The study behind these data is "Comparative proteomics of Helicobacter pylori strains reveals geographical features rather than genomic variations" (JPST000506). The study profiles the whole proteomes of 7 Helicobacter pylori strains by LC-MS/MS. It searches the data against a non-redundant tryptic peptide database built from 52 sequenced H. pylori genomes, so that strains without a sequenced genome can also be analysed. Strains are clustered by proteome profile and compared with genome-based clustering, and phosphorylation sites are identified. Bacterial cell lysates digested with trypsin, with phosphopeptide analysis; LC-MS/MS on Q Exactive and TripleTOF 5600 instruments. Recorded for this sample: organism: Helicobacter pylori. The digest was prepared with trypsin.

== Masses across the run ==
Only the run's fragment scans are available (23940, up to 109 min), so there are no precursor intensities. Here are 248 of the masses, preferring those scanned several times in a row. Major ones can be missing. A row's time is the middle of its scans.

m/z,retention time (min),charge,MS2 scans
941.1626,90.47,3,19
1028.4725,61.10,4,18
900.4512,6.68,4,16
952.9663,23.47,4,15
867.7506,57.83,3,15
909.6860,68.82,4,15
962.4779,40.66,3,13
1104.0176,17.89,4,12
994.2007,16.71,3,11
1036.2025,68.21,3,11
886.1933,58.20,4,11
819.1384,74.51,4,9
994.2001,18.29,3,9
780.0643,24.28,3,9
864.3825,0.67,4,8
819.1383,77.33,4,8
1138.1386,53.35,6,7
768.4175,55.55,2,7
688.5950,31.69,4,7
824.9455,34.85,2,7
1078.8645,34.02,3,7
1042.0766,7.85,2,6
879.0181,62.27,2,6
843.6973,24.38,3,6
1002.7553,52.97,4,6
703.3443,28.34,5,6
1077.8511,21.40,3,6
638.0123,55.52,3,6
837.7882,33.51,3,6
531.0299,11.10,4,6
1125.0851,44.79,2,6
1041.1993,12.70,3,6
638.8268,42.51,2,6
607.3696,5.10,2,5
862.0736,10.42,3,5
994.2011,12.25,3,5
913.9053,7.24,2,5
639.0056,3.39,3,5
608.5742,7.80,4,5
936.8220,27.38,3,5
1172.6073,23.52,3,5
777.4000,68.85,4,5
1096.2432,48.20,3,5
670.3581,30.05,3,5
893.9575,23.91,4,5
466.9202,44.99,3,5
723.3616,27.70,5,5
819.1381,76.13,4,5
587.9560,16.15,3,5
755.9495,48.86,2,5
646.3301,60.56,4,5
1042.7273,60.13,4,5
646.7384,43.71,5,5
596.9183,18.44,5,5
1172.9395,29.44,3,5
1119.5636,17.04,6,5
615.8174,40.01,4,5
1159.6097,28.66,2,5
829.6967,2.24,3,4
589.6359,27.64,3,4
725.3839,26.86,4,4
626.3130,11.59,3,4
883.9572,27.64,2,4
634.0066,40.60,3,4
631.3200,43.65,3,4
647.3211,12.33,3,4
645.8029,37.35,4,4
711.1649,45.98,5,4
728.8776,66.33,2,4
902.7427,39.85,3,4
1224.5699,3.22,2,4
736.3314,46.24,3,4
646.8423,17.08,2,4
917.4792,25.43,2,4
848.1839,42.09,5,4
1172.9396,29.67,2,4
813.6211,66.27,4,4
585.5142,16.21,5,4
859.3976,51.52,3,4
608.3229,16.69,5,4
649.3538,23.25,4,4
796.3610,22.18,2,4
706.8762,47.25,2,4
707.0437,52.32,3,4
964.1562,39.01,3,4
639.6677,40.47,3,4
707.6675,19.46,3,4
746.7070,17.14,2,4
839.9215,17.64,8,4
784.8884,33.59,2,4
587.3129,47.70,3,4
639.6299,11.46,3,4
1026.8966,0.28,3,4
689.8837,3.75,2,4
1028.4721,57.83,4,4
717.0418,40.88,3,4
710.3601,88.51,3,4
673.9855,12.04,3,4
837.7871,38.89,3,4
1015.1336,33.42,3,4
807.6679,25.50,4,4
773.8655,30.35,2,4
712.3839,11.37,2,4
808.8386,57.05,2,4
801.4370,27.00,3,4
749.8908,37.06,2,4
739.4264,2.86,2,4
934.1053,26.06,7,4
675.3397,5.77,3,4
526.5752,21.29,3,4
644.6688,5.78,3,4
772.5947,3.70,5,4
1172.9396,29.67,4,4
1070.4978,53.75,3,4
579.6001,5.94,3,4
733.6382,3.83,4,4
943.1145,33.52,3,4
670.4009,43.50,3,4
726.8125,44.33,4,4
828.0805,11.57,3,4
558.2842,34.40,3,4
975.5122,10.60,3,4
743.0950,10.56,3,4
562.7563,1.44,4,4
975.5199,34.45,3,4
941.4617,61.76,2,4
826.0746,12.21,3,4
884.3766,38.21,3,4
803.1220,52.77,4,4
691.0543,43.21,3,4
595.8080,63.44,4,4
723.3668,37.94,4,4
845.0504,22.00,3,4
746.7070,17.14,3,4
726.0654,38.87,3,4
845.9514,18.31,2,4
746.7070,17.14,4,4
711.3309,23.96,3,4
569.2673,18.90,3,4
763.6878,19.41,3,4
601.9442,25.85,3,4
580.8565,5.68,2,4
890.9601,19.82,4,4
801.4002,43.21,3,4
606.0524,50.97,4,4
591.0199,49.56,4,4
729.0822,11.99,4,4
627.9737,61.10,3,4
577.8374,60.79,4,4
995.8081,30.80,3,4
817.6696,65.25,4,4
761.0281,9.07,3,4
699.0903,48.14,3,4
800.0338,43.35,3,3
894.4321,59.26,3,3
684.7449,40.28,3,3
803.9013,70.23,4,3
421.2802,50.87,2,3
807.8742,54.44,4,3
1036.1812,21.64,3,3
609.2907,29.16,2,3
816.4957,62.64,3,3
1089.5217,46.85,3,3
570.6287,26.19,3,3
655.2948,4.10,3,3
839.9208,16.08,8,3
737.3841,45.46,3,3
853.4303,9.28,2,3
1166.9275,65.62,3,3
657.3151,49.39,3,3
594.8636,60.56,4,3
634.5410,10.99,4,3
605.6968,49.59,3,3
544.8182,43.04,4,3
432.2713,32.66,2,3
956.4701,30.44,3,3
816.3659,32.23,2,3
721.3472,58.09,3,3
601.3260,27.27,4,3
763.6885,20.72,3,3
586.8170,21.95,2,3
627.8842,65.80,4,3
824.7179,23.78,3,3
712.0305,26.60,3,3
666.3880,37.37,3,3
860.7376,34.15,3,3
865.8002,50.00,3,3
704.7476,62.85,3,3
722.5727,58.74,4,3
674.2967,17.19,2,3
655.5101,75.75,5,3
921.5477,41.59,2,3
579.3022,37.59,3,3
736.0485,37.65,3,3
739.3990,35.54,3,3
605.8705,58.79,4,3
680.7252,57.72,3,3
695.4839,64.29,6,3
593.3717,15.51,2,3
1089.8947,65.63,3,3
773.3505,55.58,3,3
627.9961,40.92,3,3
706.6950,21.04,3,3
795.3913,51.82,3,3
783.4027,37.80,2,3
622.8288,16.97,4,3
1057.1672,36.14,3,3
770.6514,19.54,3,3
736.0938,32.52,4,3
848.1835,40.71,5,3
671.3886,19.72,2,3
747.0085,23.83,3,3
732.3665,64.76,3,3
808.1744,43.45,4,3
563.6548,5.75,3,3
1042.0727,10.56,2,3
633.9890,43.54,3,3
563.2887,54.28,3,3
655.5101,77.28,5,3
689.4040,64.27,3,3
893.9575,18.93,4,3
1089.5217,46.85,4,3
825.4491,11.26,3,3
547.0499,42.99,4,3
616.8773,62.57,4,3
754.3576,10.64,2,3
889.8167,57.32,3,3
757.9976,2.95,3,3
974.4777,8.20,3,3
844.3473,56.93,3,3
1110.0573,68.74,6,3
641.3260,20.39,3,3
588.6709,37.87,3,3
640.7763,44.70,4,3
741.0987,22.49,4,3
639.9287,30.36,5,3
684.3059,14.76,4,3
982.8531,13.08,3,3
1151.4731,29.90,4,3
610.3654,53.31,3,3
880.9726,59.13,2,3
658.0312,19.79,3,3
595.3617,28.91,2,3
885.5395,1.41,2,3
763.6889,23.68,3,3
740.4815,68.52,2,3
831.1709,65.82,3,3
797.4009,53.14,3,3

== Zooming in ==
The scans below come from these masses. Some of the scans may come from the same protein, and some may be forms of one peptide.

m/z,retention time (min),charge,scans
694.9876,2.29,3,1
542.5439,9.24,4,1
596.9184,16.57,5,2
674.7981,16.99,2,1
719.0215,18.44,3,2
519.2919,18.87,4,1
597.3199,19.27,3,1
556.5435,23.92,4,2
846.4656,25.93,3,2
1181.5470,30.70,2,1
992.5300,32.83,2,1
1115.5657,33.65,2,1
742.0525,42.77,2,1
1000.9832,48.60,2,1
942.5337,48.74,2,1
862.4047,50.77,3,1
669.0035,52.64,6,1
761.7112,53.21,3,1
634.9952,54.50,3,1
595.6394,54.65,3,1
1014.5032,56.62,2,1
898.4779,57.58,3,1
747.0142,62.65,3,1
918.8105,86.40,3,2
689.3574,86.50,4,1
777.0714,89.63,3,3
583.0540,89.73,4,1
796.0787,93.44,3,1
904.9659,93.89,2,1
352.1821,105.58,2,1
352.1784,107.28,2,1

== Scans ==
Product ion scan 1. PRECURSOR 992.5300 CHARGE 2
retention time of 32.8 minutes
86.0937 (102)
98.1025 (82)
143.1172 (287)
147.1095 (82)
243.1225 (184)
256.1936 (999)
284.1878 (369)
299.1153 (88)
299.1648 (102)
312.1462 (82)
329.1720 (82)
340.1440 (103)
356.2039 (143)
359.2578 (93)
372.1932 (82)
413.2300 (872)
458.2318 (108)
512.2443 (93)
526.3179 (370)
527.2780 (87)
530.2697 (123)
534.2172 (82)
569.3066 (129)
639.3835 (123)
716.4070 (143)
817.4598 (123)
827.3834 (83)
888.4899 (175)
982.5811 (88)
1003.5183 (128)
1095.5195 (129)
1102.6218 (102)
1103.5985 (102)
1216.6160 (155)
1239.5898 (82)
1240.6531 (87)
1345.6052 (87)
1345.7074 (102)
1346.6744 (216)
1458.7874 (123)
Identified fragments: y1 at 147.1095; y3 at 359.2578; y6 at 716.4070; y7 at 817.4598; y8 at 888.4899; y9 at 1003.5183; y10 at 1102.6218; y11 at 1216.6160; y12 at 1345.7074; y13 at 1458.7874; b2 at 284.1878; b3 at 413.2300; b4 at 526.3179; b5 at 639.3835; a1 at 143.1172; a2 at 256.1936; imm L/I at 86.0937
Possible sequences:
1. [+57.0215]-IIELLENVDATEIDVLK 0.75
2. other 0.25
Protein: Phosphoenolpyruvate synthase (ppsA, P56070), if the peptide is right

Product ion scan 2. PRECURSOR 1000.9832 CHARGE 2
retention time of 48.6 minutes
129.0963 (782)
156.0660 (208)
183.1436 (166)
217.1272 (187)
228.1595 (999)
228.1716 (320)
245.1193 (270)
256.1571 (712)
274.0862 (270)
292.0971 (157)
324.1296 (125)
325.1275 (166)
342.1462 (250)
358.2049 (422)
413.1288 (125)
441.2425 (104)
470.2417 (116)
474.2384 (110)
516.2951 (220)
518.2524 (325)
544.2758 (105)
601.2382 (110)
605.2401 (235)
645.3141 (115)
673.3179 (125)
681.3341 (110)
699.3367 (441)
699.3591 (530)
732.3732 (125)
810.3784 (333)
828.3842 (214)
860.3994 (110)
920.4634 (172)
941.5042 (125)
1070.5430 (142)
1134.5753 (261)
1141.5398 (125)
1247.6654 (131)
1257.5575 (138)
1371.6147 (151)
Identified fragments: -
Possible sequences: no peptide assigned

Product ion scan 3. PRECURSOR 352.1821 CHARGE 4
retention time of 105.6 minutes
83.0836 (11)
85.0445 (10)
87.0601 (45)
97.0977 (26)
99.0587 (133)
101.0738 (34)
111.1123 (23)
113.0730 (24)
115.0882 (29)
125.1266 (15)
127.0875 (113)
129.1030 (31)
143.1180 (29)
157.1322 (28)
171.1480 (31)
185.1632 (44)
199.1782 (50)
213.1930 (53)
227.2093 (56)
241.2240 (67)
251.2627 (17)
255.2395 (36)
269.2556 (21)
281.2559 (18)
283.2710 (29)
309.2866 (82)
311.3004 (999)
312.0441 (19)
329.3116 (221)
Identified fragments: y1-H2O at 129.1030; imm Q at 101.0738
Possible sequences:
1. RYVDSYFSQIK 0.60
2. other 0.40
Protein: a variant or close relative of Acetyl-coenzyme A synthetase (acsA, O25686), if the peptide is right

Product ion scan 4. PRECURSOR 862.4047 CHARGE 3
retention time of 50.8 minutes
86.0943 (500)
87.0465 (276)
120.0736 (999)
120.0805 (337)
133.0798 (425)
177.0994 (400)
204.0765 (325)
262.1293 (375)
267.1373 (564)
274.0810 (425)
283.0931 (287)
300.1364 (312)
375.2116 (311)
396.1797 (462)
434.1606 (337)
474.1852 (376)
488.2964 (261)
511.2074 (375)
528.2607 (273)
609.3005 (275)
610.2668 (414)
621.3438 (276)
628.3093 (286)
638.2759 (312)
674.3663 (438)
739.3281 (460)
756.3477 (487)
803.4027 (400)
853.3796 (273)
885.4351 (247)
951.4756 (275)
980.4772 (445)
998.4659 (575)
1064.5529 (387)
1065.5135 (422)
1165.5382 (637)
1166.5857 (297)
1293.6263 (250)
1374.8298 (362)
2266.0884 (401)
Identified fragments: y2 at 262.1293; y3 at 375.2116; y4 at 488.2964; y6 at 674.3663; y7 at 803.4027; y9 at 1064.5529; y10 at 1165.5382; y11 at 1293.6263; b3 at 300.1364; b5 at 528.2607; b7 at 756.3477; b9 at 998.4659; b3-NH3 at 283.0931; b4-NH3 at 396.1797; b5-NH3 at 511.2074; b6-H2O at 609.3005; b6-NH3 at 610.2668; b7-NH3 at 739.3281; b9-H2O at 980.4772; imm L/I at 86.0943; imm F at 120.0805
Possible sequences:
1. QGNLDVELEFFQTNFEGEIIDK 0.99
Protein: 3-dehydroquinate dehydratase (aroQ, Q48255)

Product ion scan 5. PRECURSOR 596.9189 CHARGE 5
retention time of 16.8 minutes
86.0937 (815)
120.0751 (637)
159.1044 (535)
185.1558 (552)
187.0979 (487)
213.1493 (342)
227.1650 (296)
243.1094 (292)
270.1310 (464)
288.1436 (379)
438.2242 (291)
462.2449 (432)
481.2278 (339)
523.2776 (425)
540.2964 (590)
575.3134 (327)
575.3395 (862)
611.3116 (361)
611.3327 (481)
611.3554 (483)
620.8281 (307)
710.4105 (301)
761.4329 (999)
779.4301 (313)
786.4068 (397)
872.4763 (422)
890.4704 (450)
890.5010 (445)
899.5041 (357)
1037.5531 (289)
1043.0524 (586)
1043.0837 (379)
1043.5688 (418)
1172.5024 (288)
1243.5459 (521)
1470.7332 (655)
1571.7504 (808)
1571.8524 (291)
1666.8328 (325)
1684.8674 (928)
Identified fragments: y10²⁺ at 620.8281; y12 at 1470.7332; y13 at 1571.7504; y13²⁺ at 786.4068; y14 at 1684.8674; y15²⁺ at 899.5041; y18²⁺ at 1043.0524; b5 at 540.2964; b6 at 611.3554; b7 at 710.4105; y14-H2O at 1666.8328; y15-H2O²⁺ at 890.4704; b5-NH3 at 523.2776; b8-H2O at 779.4301; internal-QN at 243.1094; imm L/I at 86.0937; y18²⁺+i at 1043.5688
Possible sequences:
1. IALQNAVSVSSLLLTTEATVH[+57.0215]EIKEEK 0.20
2. IALQNAVSVSSLLLTTEATVHEIK[+57.0215]EEK 0.05
3. other 0.75
Protein: Chaperonin GroEL (groEL, P42383), if the peptide is right

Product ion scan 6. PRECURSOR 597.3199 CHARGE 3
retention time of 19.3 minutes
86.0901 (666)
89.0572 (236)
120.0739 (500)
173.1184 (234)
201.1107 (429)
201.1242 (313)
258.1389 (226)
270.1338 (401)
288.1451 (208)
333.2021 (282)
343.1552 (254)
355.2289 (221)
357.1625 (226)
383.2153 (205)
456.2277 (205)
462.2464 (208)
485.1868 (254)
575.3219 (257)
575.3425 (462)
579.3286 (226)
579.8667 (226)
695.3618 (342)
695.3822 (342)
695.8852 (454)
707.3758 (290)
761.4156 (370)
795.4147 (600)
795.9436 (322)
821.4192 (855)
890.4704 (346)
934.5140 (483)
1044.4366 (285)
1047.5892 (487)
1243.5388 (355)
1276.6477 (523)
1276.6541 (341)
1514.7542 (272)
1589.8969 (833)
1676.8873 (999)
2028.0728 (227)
Identified fragments: y4 at 579.3286; y5 at 707.3758; y6 at 821.4192; y7 at 934.5140; y8 at 1047.5892; y10 at 1276.6541; y11²⁺ at 695.3822; y13 at 1589.8969; y13²⁺ at 795.4147; y14 at 1676.8873; b2 at 201.1242; b3 at 288.1451; y2-H2O at 258.1389; b3-H2O at 270.1338; b4-H2O at 383.2153; internal-LND at 343.1552; y11²⁺+i at 695.8852
Possible sequences:
1. LSSLLNDLINQFREK 0.99
Protein: Type I restriction enzyme endonuclease subunit (F7218_02800, A0A7K1NZC9)

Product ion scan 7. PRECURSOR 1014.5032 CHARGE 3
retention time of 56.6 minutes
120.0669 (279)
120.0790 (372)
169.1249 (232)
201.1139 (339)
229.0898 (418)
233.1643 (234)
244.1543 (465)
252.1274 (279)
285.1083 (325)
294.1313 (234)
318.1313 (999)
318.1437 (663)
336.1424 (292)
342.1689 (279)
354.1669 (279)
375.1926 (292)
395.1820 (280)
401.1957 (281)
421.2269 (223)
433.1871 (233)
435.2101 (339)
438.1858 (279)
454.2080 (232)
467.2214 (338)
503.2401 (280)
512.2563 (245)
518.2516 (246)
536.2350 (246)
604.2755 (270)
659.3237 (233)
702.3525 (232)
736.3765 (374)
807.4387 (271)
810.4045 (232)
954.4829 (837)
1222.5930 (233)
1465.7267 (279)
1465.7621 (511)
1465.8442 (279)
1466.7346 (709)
Identified fragments: -
Possible sequences: no confident match

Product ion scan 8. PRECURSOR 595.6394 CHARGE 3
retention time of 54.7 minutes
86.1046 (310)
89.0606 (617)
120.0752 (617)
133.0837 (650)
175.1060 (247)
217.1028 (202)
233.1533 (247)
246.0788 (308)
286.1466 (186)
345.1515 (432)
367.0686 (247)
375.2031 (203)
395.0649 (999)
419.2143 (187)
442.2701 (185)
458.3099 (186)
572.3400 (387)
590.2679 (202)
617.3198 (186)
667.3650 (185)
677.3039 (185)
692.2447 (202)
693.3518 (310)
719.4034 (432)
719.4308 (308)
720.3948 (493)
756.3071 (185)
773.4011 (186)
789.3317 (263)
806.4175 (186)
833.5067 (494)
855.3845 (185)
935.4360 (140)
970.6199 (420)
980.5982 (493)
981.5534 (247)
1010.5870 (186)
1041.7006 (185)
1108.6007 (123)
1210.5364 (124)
Identified fragments: y4 at 458.3099; y5 at 572.3400; y6 at 719.4308; y12²⁺ at 720.3948; b3 at 345.1515; b6 at 677.3039; b8-NH3 at 935.4360
Possible sequences:
1. MNVANFQFLFNLGLR with an M+1 precursor 0.55
2. MNVANFQFLFDLGLR 0.25
3. VNMANFQFLFNLGLR with an M+1 precursor 0.10
4. other 0.10
Protein: SabA N-terminal extracellular adhesion domain-containing protein (BB451_04060, A0AB73QFC4), if the peptide is right

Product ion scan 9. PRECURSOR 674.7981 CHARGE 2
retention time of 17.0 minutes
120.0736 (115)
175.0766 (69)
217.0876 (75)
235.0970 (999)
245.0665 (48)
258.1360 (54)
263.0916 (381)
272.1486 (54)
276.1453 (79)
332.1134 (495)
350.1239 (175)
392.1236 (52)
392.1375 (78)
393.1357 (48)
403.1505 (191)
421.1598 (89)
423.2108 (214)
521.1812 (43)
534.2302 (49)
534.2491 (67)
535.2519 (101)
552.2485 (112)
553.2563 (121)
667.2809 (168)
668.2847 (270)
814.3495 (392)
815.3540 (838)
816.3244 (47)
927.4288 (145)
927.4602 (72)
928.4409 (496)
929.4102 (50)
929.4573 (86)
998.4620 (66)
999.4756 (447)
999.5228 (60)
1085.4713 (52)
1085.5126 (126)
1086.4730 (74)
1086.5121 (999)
Identified fragments: -
Possible sequences: no confident match

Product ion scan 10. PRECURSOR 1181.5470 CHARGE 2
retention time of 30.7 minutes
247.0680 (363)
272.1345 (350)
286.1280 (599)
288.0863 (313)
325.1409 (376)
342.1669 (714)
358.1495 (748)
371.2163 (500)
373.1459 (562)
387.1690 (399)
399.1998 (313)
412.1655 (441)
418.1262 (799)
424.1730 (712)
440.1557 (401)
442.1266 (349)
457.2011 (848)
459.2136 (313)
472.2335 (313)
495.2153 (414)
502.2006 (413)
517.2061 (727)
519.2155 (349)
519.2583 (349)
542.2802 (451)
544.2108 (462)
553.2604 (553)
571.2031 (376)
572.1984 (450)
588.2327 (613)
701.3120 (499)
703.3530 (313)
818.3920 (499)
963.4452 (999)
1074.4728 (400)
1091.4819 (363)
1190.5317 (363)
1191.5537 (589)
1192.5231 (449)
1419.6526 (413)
Identified fragments: y9 at 963.4452; y11 at 1191.5537; y13 at 1419.6526; b2 at 247.0680; b4 at 418.1262; b5 at 517.2061; b6 at 588.2327; b7 at 701.3120; y4-H2O at 502.2006; y10-H2O at 1074.4728; b6-NH3 at 571.2031; internal-GNVA at 342.1669
Possible sequences:
1. MDGNVAILEDIVEGSDALSEER 0.90
Protein: a variant or close relative of Neuraminyllactose-binding hemagglutinin (HPATCC43504_01196, A0AAD1G3T1)

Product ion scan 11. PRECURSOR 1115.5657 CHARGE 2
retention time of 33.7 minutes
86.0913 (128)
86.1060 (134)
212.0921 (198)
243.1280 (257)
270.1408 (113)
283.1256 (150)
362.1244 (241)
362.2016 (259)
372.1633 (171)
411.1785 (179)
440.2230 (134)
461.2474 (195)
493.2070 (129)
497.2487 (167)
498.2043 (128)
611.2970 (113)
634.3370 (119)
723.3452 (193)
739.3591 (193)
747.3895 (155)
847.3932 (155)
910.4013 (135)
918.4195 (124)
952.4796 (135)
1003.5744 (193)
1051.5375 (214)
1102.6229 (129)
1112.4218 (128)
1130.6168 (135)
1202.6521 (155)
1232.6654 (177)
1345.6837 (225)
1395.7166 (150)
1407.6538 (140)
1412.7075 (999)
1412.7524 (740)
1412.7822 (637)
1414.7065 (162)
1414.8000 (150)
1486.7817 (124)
Identified fragments: y5 at 634.3370; y6 at 747.3895; y9 at 1102.6229; y11 at 1345.6837; b2 at 243.1280; y13-NH3 at 1486.7817
Possible sequences:
1. ELLEEIGTNEIEILAQYPR 0.90
Protein: RNA pyrophosphohydrolase (nudA, A0A1V3A6I6)

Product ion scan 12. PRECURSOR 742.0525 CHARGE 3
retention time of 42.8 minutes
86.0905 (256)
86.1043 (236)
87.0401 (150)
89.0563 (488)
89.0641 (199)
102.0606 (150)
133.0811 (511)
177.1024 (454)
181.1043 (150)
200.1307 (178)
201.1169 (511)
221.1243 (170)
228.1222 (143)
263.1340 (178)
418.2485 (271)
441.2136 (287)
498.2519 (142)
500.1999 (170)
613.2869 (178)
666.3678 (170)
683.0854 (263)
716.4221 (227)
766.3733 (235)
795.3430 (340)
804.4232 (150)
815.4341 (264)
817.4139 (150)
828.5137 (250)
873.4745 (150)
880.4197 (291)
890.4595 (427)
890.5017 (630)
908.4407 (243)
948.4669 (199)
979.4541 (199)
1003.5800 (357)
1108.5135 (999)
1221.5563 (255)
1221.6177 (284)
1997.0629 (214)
Identified fragments: y4 at 418.2485; y7 at 716.4221; y9 at 890.5017; y10 at 1003.5800; b7 at 795.3430; b8 at 908.4407; b9 at 979.4541; b10 at 1108.5135; b11 at 1221.6177; y9-NH3 at 873.4745; b8-H2O at 890.4595; a2 at 201.1169
Possible sequences:
1. DLNLSN[+0.9840]HIAEILSSNAISALK 0.50
2. DLN[+0.9840]LSNHIAEILSSNAISALK 0.35
3. other 0.15
Protein: Collagenase-like protease (DD776_01265, A0A496JJC2)

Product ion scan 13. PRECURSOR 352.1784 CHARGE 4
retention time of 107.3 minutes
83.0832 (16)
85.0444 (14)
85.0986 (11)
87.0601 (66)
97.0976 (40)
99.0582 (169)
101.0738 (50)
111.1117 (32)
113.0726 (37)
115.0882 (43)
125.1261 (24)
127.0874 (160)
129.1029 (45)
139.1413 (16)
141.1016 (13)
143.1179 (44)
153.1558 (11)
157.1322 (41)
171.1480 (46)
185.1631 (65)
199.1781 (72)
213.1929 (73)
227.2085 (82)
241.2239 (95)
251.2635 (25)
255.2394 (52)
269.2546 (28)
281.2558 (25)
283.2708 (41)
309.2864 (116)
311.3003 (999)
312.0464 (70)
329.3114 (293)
Identified fragments: y1-H2O at 129.1029; imm Q at 101.0738
Possible sequences:
1. RYVDSYFSQIK 0.60
2. other 0.40
Protein: a variant or close relative of Acetyl-coenzyme A synthetase (acsA, O25686), if the peptide is right

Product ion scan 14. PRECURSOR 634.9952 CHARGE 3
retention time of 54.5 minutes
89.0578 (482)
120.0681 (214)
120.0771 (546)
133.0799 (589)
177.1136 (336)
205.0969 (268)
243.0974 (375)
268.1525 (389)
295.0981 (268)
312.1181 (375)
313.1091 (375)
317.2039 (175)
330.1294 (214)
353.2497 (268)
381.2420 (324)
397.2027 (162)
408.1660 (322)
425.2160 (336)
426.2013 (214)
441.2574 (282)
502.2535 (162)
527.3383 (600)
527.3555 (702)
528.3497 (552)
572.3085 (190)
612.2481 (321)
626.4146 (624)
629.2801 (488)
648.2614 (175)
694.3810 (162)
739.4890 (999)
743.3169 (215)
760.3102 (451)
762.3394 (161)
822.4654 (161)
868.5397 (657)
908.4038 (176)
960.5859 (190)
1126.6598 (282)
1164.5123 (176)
Identified fragments: y3 at 317.2039; y5 at 527.3555; y6 at 626.4146; y7 at 739.4890; y8 at 868.5397; b2 at 243.0974; b3 at 330.1294; b6 at 629.2801; b7 at 760.3102; b10 at 1164.5123; y10-NH3 at 1126.6598; y15-NH3²⁺ at 822.4654; b3-H2O at 312.1181; b3-NH3 at 313.1091; b4-H2O at 425.2160; b4-NH3 at 426.2013; b6-NH3 at 612.2481; b7-NH3 at 743.3169; internal-PIGI at 381.2420; imm F at 120.0771
Possible sequences:
1. [+57.0215]-NASIGEMFQELVPIGIK 0.35
2. other 0.65
Protein: Phosphoenolpyruvate synthase (ppsA, P56070), if the peptide is right

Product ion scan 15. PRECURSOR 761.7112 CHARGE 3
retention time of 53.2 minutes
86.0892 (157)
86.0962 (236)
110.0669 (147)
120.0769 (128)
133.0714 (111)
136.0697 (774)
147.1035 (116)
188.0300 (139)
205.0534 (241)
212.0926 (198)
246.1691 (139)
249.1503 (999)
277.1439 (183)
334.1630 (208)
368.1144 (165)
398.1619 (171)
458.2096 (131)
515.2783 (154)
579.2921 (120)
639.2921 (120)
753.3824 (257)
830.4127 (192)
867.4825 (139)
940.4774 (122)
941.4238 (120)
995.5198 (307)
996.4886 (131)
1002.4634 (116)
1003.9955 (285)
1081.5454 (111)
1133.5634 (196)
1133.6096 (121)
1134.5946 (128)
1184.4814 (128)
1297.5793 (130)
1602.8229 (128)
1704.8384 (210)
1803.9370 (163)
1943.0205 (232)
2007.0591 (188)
Identified fragments: y7 at 867.4825; y8 at 996.4886; y9 at 1133.5634; y13 at 1602.8229; y17 at 2007.0591; y17²⁺ at 1003.9955; b2 at 277.1439; b3 at 334.1630; y17-NH3²⁺ at 995.5198; a2 at 249.1503; imm L/I at 86.0962
Possible sequences:
1. LYGM[+15.9949]VTLDQIHEIMQ[+0.9840]TFVK 0.35
2. LYGM[+15.9949]VTLDQIHEIMQTFVK with an M+1 precursor 0.15
3. LYGM[+15.9949]VTLDQ[+0.9840]IHEIMQTFVK 0.05
4. other 0.45
Protein: 3-dehydroquinate dehydratase (aroQ, Q48255), if the peptide is right

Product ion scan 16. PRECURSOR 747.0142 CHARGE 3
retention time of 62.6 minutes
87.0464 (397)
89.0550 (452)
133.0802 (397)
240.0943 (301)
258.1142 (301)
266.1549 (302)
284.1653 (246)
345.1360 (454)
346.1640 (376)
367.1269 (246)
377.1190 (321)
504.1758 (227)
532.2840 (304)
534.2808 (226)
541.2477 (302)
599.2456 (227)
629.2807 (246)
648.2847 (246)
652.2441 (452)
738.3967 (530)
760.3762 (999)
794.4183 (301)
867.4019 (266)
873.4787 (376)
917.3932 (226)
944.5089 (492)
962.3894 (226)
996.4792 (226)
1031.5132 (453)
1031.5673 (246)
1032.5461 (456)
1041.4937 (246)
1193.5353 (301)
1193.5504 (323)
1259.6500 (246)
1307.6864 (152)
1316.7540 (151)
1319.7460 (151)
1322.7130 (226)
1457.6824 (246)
Identified fragments: y2 at 284.1653; y4 at 532.2840; y6 at 760.3762; y7 at 873.4787; y8 at 944.5089; y9 at 1031.5673; y11 at 1259.6500; y14²⁺ at 794.4183; y17²⁺ at 996.4792; b5 at 652.2441; y2-H2O at 266.1549; y5-H2O at 629.2807; y13-NH3 at 1457.6824; y18-NH3²⁺ at 1031.5132; b3-H2O at 377.1190; b8-H2O at 962.3894; a3 at 367.1269; internal-QSE at 345.1360
Possible sequences:
1. C[+57.0215]SFEQIQSEVSAILDFTHK 0.99
Protein: Threonine--tRNA ligase (thrS, P56071)

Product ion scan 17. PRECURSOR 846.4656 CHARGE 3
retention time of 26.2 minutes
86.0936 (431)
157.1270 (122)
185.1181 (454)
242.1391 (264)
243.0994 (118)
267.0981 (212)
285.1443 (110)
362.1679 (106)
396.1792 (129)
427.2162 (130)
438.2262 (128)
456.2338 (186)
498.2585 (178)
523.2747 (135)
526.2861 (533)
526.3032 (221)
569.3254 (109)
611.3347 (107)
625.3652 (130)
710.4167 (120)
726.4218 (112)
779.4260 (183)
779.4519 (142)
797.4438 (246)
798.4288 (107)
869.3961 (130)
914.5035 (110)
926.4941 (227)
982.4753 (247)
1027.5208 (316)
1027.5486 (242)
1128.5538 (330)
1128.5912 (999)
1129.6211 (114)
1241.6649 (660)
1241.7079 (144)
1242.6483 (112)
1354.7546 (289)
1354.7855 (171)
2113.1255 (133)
Identified fragments: y4 at 526.3032; y5 at 625.3652; y6 at 726.4218; y8 at 926.4941; y9 at 1027.5486; y10 at 1128.5912; y11 at 1241.6649; y12 at 1354.7546; y17²⁺ at 914.5035; b6 at 611.3347; b7 at 710.4167; b8 at 797.4438; b5-NH3 at 523.2747; b8-H2O at 779.4519; imm L/I at 86.0936; y11+i at 1242.6483
Possible sequences:
1. IALQNAVSVSSLLLTTEATVHEIK 0.90
Protein: Chaperonin GroEL (groEL, P42383)

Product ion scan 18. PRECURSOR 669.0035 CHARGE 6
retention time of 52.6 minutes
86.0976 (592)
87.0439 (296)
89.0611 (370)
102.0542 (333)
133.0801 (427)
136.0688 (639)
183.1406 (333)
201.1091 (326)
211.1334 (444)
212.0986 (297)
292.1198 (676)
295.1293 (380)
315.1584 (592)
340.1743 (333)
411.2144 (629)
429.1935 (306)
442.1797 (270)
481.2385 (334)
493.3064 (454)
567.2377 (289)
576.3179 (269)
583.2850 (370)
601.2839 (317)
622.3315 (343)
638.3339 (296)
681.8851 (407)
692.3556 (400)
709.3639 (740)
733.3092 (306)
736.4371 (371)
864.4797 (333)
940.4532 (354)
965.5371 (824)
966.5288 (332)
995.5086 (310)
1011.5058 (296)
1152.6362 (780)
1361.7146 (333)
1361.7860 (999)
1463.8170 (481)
Identified fragments: y4 at 493.3064; y5 at 622.3315; y7 at 864.4797; b3 at 315.1584; b4 at 429.1935; b6 at 601.2839; b9 at 940.4532; b10 at 1011.5058; b4-H2O at 411.2144; b6-H2O at 583.2850; internal-PLE at 340.1743; internal-PNTE at 442.1797; internal-PLEALN at 638.3339; internal-PNTEYQ at 733.3092; imm L/I at 86.0976; imm E at 102.0542
Possible sequences:
1. NSINTAPLEALNAYLLDPNTEYQTPLKSAEIEAFKK with an M+2 precursor 0.20
2. NSINTAPLEALN[+0.9840]AYLLDPNTEYQTPLKSAEIEAFKK with an M+1 precursor 0.20
3. NSINTAPLEALNAYLLDPN[+0.9840]TEYQTPLKSAEIEAFKK with an M+1 precursor 0.15
4. other 0.45
Protein: Transaldolase (tal, A0AB36S1F2), if the peptide is right

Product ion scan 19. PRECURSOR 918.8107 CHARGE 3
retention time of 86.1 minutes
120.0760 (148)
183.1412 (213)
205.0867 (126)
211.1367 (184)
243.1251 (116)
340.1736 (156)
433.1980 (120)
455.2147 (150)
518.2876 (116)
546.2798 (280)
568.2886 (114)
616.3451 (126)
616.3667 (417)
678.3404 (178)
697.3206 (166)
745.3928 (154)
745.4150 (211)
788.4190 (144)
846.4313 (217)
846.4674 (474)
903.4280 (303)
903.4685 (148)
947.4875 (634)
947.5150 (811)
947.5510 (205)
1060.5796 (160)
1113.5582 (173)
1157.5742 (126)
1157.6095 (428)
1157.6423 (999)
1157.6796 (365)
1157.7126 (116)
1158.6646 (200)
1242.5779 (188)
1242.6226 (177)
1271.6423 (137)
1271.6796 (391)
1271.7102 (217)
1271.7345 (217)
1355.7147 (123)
Identified fragments: y5 at 616.3667; y6 at 745.4150; y7 at 846.4674; y8 at 947.5150; y9 at 1060.5796; y10 at 1157.6423; y11 at 1271.7102; b5 at 546.2798; b7 at 788.4190; b8 at 903.4280; b10 at 1113.5582; b11 at 1242.6226; b12 at 1355.7147; a5 at 518.2876; internal-GFEV at 433.1980; internal-LEDP at 455.2147; y10+i at 1158.6646
Possible sequences:
1. LGFEVLEDPLELQNPITTELNTLR 0.99
Protein: Phenylalanine--tRNA ligase beta subunit (pheT, P56145)

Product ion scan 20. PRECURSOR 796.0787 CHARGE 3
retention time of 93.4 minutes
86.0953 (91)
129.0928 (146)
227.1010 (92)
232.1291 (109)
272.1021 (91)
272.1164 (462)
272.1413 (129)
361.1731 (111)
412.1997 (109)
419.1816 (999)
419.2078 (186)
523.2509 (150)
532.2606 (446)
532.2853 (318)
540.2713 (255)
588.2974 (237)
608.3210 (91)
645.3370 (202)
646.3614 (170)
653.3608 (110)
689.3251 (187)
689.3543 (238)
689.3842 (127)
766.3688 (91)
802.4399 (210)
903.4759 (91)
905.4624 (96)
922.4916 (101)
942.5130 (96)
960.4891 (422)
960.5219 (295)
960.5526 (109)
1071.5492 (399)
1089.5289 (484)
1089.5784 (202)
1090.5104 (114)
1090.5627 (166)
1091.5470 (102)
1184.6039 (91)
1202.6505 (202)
Identified fragments: y2 at 232.1291; y3 at 361.1731; y5 at 588.2974; y6 at 689.3543; y7 at 802.4399; y8 at 903.4759; y9 at 960.5219; y10 at 1089.5289; y11 at 1202.6505; b2 at 272.1164; b3 at 419.1816; b4 at 532.2853; b5 at 645.3370; b8 at 942.5130; b10 at 1184.6039; y10-H2O at 1071.5492; internal-PSLNQ at 540.2713; imm L/I at 86.0953
Possible sequences:
1. [+57.0215]-VDFILPSLNQLEGTITNIEGR 0.70
2. other 0.30
Protein: NADH-quinone oxidoreductase subunit G (F7209_05235, A0ABD6HSG3), if the peptide is right

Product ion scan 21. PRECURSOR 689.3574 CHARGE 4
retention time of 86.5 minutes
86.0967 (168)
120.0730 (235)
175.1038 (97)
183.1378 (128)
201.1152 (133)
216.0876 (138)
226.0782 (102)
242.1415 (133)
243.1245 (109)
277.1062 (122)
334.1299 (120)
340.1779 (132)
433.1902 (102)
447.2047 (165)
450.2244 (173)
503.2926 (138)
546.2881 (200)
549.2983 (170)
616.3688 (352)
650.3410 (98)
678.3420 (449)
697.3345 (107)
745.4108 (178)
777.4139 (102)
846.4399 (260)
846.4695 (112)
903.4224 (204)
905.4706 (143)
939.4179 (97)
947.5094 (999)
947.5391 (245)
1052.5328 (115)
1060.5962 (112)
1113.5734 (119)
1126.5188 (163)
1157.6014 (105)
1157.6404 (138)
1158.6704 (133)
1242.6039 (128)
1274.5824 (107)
The same neutral mass as scan 19, at another charge and at about the same time. Shared peaks include that scan's b10, b11, y5, y6, y7, y8, y9 and y10.
Identified fragments: y4 at 503.2926; y5 at 616.3688; y6 at 745.4108; y7 at 846.4695; y8 at 947.5094; y9 at 1060.5962; y10 at 1157.6404; b5 at 546.2881; b8 at 903.4224; b10 at 1113.5734; b11 at 1242.6039; internal-PLE at 340.1779; imm L/I at 86.0967
Possible sequences:
1. LGFEVLEDPLELQNPITTELNTLR 0.90
Protein: Phenylalanine--tRNA ligase beta subunit (pheT, P56145)

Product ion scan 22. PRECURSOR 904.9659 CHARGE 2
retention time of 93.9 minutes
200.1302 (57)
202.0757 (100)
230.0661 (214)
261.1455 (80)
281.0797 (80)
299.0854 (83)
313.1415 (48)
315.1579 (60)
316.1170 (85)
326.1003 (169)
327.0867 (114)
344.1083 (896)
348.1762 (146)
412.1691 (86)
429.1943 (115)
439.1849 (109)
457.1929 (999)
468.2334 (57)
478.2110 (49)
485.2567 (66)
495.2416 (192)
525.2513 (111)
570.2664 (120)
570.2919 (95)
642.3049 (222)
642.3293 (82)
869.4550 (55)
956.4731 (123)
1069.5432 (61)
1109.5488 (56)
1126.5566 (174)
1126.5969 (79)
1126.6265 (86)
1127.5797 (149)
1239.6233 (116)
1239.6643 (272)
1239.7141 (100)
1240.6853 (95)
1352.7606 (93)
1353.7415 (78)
Identified fragments: y2 at 261.1455; y3 at 348.1762; y4 at 495.2416; y5 at 642.3293; y7 at 869.4550; y8 at 956.4731; y9 at 1069.5432; y10 at 1126.5969; y11 at 1239.6643; y12 at 1352.7606; b2 at 230.0661; b3 at 344.1083; b4 at 457.1929; b5 at 570.2919; y4-NH3 at 478.2110; y10-NH3 at 1109.5488; b3-H2O at 326.1003; b3-NH3 at 327.0867; b4-H2O at 439.1849; a2 at 202.0757; a3 at 316.1170; internal-LSN at 315.1579; y11+i at 1240.6853; y12+i at 1353.7415
Possible sequences:
1. [+57.0215]-DGNLIIGLSNIFFSNK 0.65
2. D[+57.0215]GNLIIGLSNIFFSNK 0.05
3. other 0.30
Protein: a variant or close relative of Disulfide isomerase (DD776_01610, A0A2T6TDQ8), if the peptide is right

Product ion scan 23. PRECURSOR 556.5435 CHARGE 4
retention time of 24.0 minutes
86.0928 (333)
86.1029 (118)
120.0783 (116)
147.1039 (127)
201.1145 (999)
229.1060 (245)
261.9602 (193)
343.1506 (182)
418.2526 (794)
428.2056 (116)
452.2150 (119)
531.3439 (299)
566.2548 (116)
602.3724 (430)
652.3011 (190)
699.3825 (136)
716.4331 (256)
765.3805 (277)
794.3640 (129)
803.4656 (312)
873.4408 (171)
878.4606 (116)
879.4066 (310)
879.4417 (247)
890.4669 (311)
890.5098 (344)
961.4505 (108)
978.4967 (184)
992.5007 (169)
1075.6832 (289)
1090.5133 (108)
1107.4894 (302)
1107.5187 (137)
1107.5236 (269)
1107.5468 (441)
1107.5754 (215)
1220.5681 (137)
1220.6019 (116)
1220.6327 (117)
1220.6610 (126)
Identified fragments: y4 at 418.2526; y5 at 531.3439; y6 at 602.3724; y7 at 716.4331; y8 at 803.4656; y9 at 890.5098; b3 at 343.1506; b7 at 794.3640; b9 at 978.4967; b10 at 1107.5468; b11 at 1220.6327; y7-NH3 at 699.3825; y9-NH3 at 873.4408; b8-NH3 at 890.4669; b9-NH3 at 961.4505; b10-NH3 at 1090.5133
Possible sequences:
1. DLNLSNHIAEILSSNAISALK 0.99
Protein: Collagenase-like protease (DD776_01265, A0A496JJC2)

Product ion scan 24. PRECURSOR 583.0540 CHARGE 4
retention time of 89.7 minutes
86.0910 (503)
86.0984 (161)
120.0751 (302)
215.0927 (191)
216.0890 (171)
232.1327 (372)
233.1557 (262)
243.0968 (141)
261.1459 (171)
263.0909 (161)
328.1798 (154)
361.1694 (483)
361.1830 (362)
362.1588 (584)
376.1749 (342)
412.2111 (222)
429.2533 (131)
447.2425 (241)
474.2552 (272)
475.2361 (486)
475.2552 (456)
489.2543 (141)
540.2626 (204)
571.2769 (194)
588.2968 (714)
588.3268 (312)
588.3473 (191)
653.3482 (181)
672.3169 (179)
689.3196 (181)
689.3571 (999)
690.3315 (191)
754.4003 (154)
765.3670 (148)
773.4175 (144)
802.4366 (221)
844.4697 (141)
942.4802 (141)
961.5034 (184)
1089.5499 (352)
Identified fragments: y2 at 232.1327; y3 at 361.1830; y4 at 474.2552; y5 at 588.2968; y6 at 689.3571; y7 at 802.4366; y10 at 1089.5499; b3 at 362.1588; b4 at 475.2552; b5 at 588.3473; y5-NH3 at 571.2769; y6-NH3 at 672.3169; y9-H2O at 942.4802; b7-H2O at 754.4003; internal-PSLN at 412.2111; imm L/I at 86.0984
Possible sequences:
1. VDFILPSLNQLEGTITNIEGR 0.99
Protein: NADH-quinone oxidoreductase subunit G (F7209_05235, A0ABD6HSG3)

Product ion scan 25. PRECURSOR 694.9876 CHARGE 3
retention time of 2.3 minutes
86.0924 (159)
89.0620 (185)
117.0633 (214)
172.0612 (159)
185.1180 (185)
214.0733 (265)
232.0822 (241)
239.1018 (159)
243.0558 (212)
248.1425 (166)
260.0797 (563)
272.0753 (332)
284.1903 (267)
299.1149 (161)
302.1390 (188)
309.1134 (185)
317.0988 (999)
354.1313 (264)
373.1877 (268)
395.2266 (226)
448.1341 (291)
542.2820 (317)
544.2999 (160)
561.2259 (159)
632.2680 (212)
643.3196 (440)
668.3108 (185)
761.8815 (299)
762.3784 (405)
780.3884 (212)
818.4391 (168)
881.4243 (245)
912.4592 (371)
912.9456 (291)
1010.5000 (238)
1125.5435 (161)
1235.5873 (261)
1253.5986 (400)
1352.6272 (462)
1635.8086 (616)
Identified fragments: y3 at 395.2266; y4 at 542.2820; y5 at 643.3196; y6 at 780.3884; y7 at 881.4243; y8 at 1010.5000; y10 at 1253.5986; y11 at 1352.6272; y13²⁺ at 761.8815; y14 at 1635.8086; y14²⁺ at 818.4391; y16²⁺ at 912.4592; b2 at 260.0797; b3 at 317.0988; b4 at 448.1341; b5 at 561.2259; b6 at 632.2680; y6-H2O at 762.3784; y10-H2O at 1235.5873; y11-NH3²⁺ at 668.3108; a1 at 117.0633; a2 at 232.0822; internal-LAV at 284.1903; internal-GMLA at 373.1877; imm L/I at 86.0924; y16²⁺+i at 912.9456
Possible sequences:
1. [+57.0215]-SDGMLAVVENETHTFFTK 0.65
2. SD[+57.0215]GMLAVVENETHTFFTK 0.05
3. other 0.30
Protein: a variant or close relative of Beta sliding clamp (dnaN, O25242), if the peptide is right

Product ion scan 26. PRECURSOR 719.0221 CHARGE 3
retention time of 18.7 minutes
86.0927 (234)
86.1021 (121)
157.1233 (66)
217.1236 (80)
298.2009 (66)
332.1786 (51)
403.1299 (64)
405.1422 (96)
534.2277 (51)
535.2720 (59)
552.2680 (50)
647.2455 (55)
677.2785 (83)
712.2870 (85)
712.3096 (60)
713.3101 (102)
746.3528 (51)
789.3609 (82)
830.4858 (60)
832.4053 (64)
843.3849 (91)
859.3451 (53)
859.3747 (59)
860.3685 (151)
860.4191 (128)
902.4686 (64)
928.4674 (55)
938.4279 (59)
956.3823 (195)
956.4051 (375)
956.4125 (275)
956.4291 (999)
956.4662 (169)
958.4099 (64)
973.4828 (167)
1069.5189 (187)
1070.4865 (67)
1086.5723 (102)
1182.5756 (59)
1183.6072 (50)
Identified fragments: y4 at 552.2680; y5 at 712.3096; y6 at 859.3747; y7 at 956.4291; y8 at 1069.5189; y8²⁺ at 535.2720; y9 at 1182.5756; b3 at 298.2009; b8 at 860.4191; b9 at 973.4828; b10 at 1086.5723; b8-NH3 at 843.3849; b9-NH3 at 956.4662
Possible sequences:
1. ALIANDDFILLPFC[+57.0215]QNYK 0.90
Protein: Phosphoribosylamine--glycine ligase (purD, Q9ZK07)

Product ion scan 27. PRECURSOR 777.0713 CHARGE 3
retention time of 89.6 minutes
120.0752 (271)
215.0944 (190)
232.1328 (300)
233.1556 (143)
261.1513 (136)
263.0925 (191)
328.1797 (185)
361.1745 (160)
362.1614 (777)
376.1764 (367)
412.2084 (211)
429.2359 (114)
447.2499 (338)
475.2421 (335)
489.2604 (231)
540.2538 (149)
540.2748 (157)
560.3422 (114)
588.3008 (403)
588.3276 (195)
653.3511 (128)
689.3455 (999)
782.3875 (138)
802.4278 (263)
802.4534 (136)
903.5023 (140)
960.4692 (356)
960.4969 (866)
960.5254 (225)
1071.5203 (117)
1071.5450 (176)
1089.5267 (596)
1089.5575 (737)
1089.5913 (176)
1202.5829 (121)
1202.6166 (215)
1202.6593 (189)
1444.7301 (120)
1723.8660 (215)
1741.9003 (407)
Same neutral mass as scan 24, in a different charge state and at about the same time. Shared peaks include scan 24's b3, y2, y3, y5, y6, y7 and y10.
Identified fragments: y2 at 232.1328; y3 at 361.1745; y5 at 588.3008; y6 at 689.3455; y7 at 802.4534; y8 at 903.5023; y9 at 960.4969; y10 at 1089.5575; y11 at 1202.6166; y13 at 1444.7301; b2 at 215.0944; b3 at 362.1614; b4 at 475.2421; b5 at 588.3276; b16 at 1741.9003; y10-H2O at 1071.5450; b16-H2O at 1723.8660; a4 at 447.2499; a5 at 560.3422; internal-FI at 261.1513; internal-DFI at 376.1764; internal-PSLN at 412.2084; internal-DFIL at 489.2604; internal-PSLNQ at 540.2748; internal-PSLNQL at 653.3511
Possible sequences:
1. VDFILPSLNQLEGTITNIEGR 0.99
Protein: NADH-quinone oxidoreductase subunit G (F7209_05235, A0ABD6HSG3)

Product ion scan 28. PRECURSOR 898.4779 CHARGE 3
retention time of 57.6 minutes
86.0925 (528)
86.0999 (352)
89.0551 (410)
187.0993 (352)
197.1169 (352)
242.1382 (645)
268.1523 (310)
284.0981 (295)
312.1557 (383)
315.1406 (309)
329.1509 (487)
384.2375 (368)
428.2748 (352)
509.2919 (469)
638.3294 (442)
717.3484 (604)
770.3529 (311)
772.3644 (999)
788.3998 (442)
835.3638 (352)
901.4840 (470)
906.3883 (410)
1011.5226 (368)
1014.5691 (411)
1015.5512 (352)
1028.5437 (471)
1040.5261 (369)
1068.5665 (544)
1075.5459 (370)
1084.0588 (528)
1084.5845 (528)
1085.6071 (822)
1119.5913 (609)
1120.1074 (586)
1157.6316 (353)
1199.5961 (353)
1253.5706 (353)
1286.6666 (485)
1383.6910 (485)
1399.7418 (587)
Identified fragments: y7 at 788.3998; y8 at 901.4840; y9 at 1014.5691; y10 at 1085.6071; y13 at 1399.7418; y22²⁺ at 1119.5913; b12 at 1068.5665; y19-NH3²⁺ at 1011.5226; internal-GRN[+0.9840] at 329.1509; y22²⁺+i at 1120.1074
Possible sequences:
1. LTAGLAGADLANIINEAALLAGRN[+0.9840]NQK 0.50
2. LTAGLAGADLANIINEAALLAGRNNQ[+0.9840]K 0.20
3. LTAGLAGADLANIINEAALLAGRNN[+0.9840]QK 0.15
4. other 0.15
Protein: ATP-dependent zinc metalloprotease FtsH (ftsH, P71408)

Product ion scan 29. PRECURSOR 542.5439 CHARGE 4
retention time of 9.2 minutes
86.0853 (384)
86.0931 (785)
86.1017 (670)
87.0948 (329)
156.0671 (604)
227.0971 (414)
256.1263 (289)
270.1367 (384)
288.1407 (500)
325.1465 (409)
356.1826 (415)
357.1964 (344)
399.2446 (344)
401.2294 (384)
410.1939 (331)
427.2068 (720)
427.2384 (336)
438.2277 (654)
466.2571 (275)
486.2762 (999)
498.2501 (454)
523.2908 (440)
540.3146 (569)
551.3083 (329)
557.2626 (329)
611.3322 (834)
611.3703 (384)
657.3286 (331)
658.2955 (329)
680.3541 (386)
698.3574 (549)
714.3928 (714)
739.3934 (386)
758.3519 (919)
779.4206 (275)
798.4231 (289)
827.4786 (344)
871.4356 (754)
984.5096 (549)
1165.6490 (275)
Against scan 17, this peptide measures about 370.23 Da lighter. The peaks in common include scan 17's b6. Moved by the same mass: that scan's y9 to 657.3286 (y6 here), y10 to 758.3519 (y7 here), y11 to 871.4356 (y8 here), y12 to 984.5096 (y9 here).
Identified fragments: y3 at 356.1826; y4 at 427.2384; y6 at 657.3286; y7 at 758.3519; y8 at 871.4356; y9 at 984.5096; b5 at 540.3146; b6 at 611.3322; b5-NH3 at 523.2908; b8-H2O at 779.4206; b12-H2O at 1165.6490; a1 at 86.0931; internal-SSLL at 401.2294
Possible sequences:
1. IALQNAVSVSSLLLTTEATVH 0.90
Protein: Chaperonin GroEL (groEL, P42383)

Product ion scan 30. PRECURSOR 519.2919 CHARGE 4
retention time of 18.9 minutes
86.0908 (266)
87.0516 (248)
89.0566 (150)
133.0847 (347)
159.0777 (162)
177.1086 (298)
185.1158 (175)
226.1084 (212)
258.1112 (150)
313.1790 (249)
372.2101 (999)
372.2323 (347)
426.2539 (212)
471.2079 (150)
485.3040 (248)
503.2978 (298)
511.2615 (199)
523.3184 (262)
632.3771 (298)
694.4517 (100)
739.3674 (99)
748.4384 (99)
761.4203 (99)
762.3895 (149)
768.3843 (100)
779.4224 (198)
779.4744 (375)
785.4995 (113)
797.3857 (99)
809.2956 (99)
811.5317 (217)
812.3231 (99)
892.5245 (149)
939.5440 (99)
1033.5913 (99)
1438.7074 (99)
Identified fragments: y3 at 372.2323; y4 at 485.3040; y5 at 632.3771; y6 at 779.4224; y7 at 892.5245; y8²⁺ at 503.2978; b3 at 313.1790; b4 at 426.2539; b5 at 523.3184; y6-NH3 at 762.3895
Possible sequences:
1. IAQLPLTGSTSIIFFLPQK 0.90
Protein: Pigment epithelium-derived factor (SERPINF1, Q95121, Bos taurus), a common contaminant

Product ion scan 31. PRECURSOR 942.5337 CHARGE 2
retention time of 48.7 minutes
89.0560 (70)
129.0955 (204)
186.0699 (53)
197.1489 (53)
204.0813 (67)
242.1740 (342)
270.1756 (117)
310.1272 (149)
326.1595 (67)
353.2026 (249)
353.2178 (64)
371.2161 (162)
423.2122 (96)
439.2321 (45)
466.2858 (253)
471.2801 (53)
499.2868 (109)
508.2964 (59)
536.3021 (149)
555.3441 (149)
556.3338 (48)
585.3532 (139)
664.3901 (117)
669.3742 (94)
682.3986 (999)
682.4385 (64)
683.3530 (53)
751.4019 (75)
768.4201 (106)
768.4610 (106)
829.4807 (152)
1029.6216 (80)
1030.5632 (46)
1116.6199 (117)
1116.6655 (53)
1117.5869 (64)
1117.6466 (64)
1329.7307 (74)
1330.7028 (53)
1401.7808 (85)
Identified fragments: y5 at 585.3532; y6 at 682.3986; y7 at 829.4807; y9 at 1029.6216; y10 at 1116.6199; y12 at 1329.7307; b2 at 270.1756; b3 at 371.2161; b5 at 555.3441; b6 at 669.3742; b7 at 768.4610; y4-NH3 at 471.2801; y6-H2O at 664.3901; b3-H2O at 353.2178; b4-H2O at 466.2858; b7-NH3 at 751.4019; internal-PPDLI at 536.3021
Possible sequences:
1. [+57.0215]-VITLANVSSLFPPDLIK 0.75
2. other 0.25
Protein: Lon protease (lon, A0A6F8EKQ1), if the peptide is right

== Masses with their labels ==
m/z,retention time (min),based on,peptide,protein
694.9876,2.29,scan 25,[+57.0215]-SDGMLAVVENETHTFFTK (uncertain),"a variant or close relative of dnaN, if the peptide is right"
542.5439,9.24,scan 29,IALQNAVSVSSLLLTTEATVH,groEL
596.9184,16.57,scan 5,IALQNAVSVSSLLLTTEATVH[+57.0215]EIKEEK (only a guess),"groEL, if the peptide is right"
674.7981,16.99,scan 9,no label,-
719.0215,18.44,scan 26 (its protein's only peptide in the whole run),ALIANDDFILLPFC[+57.0215]QNYK,purD (rests on one peptide)
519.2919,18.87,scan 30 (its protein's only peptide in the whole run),IAQLPLTGSTSIIFFLPQK,"SERPINF1 of Bos taurus, a contaminant (rests on one peptide)"
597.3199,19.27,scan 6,LSSLLNDLINQFREK,Type I restriction enzyme endonuclease subunit (A0A7K1NZC9)
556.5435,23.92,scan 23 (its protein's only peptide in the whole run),DLNLSNHIAEILSSNAISALK,Collagenase-like protease (A0A496JJC2) (rests on one peptide)
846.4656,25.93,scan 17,IALQNAVSVSSLLLTTEATVHEIK,groEL
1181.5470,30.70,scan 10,MDGNVAILEDIVEGSDALSEER,a variant or close relative of Neuraminyllactose-binding hemagglutinin (A0AAD1G3T1)
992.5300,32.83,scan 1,[+57.0215]-IIELLENVDATEIDVLK (uncertain),"ppsA, if the peptide is right"
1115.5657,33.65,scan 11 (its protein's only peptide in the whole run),ELLEEIGTNEIEILAQYPR,nudA (rests on one peptide)
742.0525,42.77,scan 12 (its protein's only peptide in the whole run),DLNLSN[+0.9840]HIAEILSSNAISALK (site uncertain),Collagenase-like protease (A0A496JJC2) (rests on one peptide)
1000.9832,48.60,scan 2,no label,-
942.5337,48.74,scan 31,[+57.0215]-VITLANVSSLFPPDLIK (uncertain),"lon, if the peptide is right"
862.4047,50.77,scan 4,QGNLDVELEFFQTNFEGEIIDK,aroQ
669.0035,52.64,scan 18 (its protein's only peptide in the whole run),NSINTAPLEALNAYLLDPNTEYQTPLKSAEIEAFKK with an M+2 precursor (only a guess),"tal, if the peptide is right (rests on one peptide)"
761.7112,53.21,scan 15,LYGM[+15.9949]VTLDQIHEIMQ[+0.9840]TFVK (only a guess),"aroQ, if the peptide is right"
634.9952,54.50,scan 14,[+57.0215]-NASIGEMFQELVPIGIK (only a guess),"ppsA, if the peptide is right"
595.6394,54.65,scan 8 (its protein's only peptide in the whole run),MNVANFQFLFNLGLR with an M+1 precursor (uncertain),"SabA N-terminal extracellular adhesion domain-containing protein (A0AB73QFC4), if the peptide is right (rests on one peptide)"
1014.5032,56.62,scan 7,no label,-
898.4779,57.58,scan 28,LTAGLAGADLANIINEAALLAGRN[+0.9840]NQK (site uncertain),ftsH
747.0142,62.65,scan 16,C[+57.0215]SFEQIQSEVSAILDFTHK,thrS
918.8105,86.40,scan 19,LGFEVLEDPLELQNPITTELNTLR,pheT
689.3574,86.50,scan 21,LGFEVLEDPLELQNPITTELNTLR,pheT
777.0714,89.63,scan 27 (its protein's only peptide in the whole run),VDFILPSLNQLEGTITNIEGR,NADH-quinone oxidoreductase subunit G (A0ABD6HSG3) (rests on one peptide)
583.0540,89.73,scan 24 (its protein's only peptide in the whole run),VDFILPSLNQLEGTITNIEGR,NADH-quinone oxidoreductase subunit G (A0ABD6HSG3) (rests on one peptide)
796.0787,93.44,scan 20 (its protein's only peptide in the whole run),[+57.0215]-VDFILPSLNQLEGTITNIEGR (uncertain),"NADH-quinone oxidoreductase subunit G (A0ABD6HSG3), if the peptide is right (rests on one peptide)"
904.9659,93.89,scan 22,[+57.0215]-DGNLIIGLSNIFFSNK (uncertain),"a variant or close relative of Disulfide isomerase (A0A2T6TDQ8), if the peptide is right"
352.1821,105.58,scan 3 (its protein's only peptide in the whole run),RYVDSYFSQIK (uncertain),"a variant or close relative of acsA, if the peptide is right (rests on one peptide)"
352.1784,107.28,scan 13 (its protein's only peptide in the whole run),RYVDSYFSQIK (uncertain),"a variant or close relative of acsA, if the peptide is right (rests on one peptide)"

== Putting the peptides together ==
- Scans 17 and 29: 2 peptides of Chaperonin GroEL (groEL, P42383). These scans cover residues 499-522 of its 546 residues. Scan 5 may belong here too.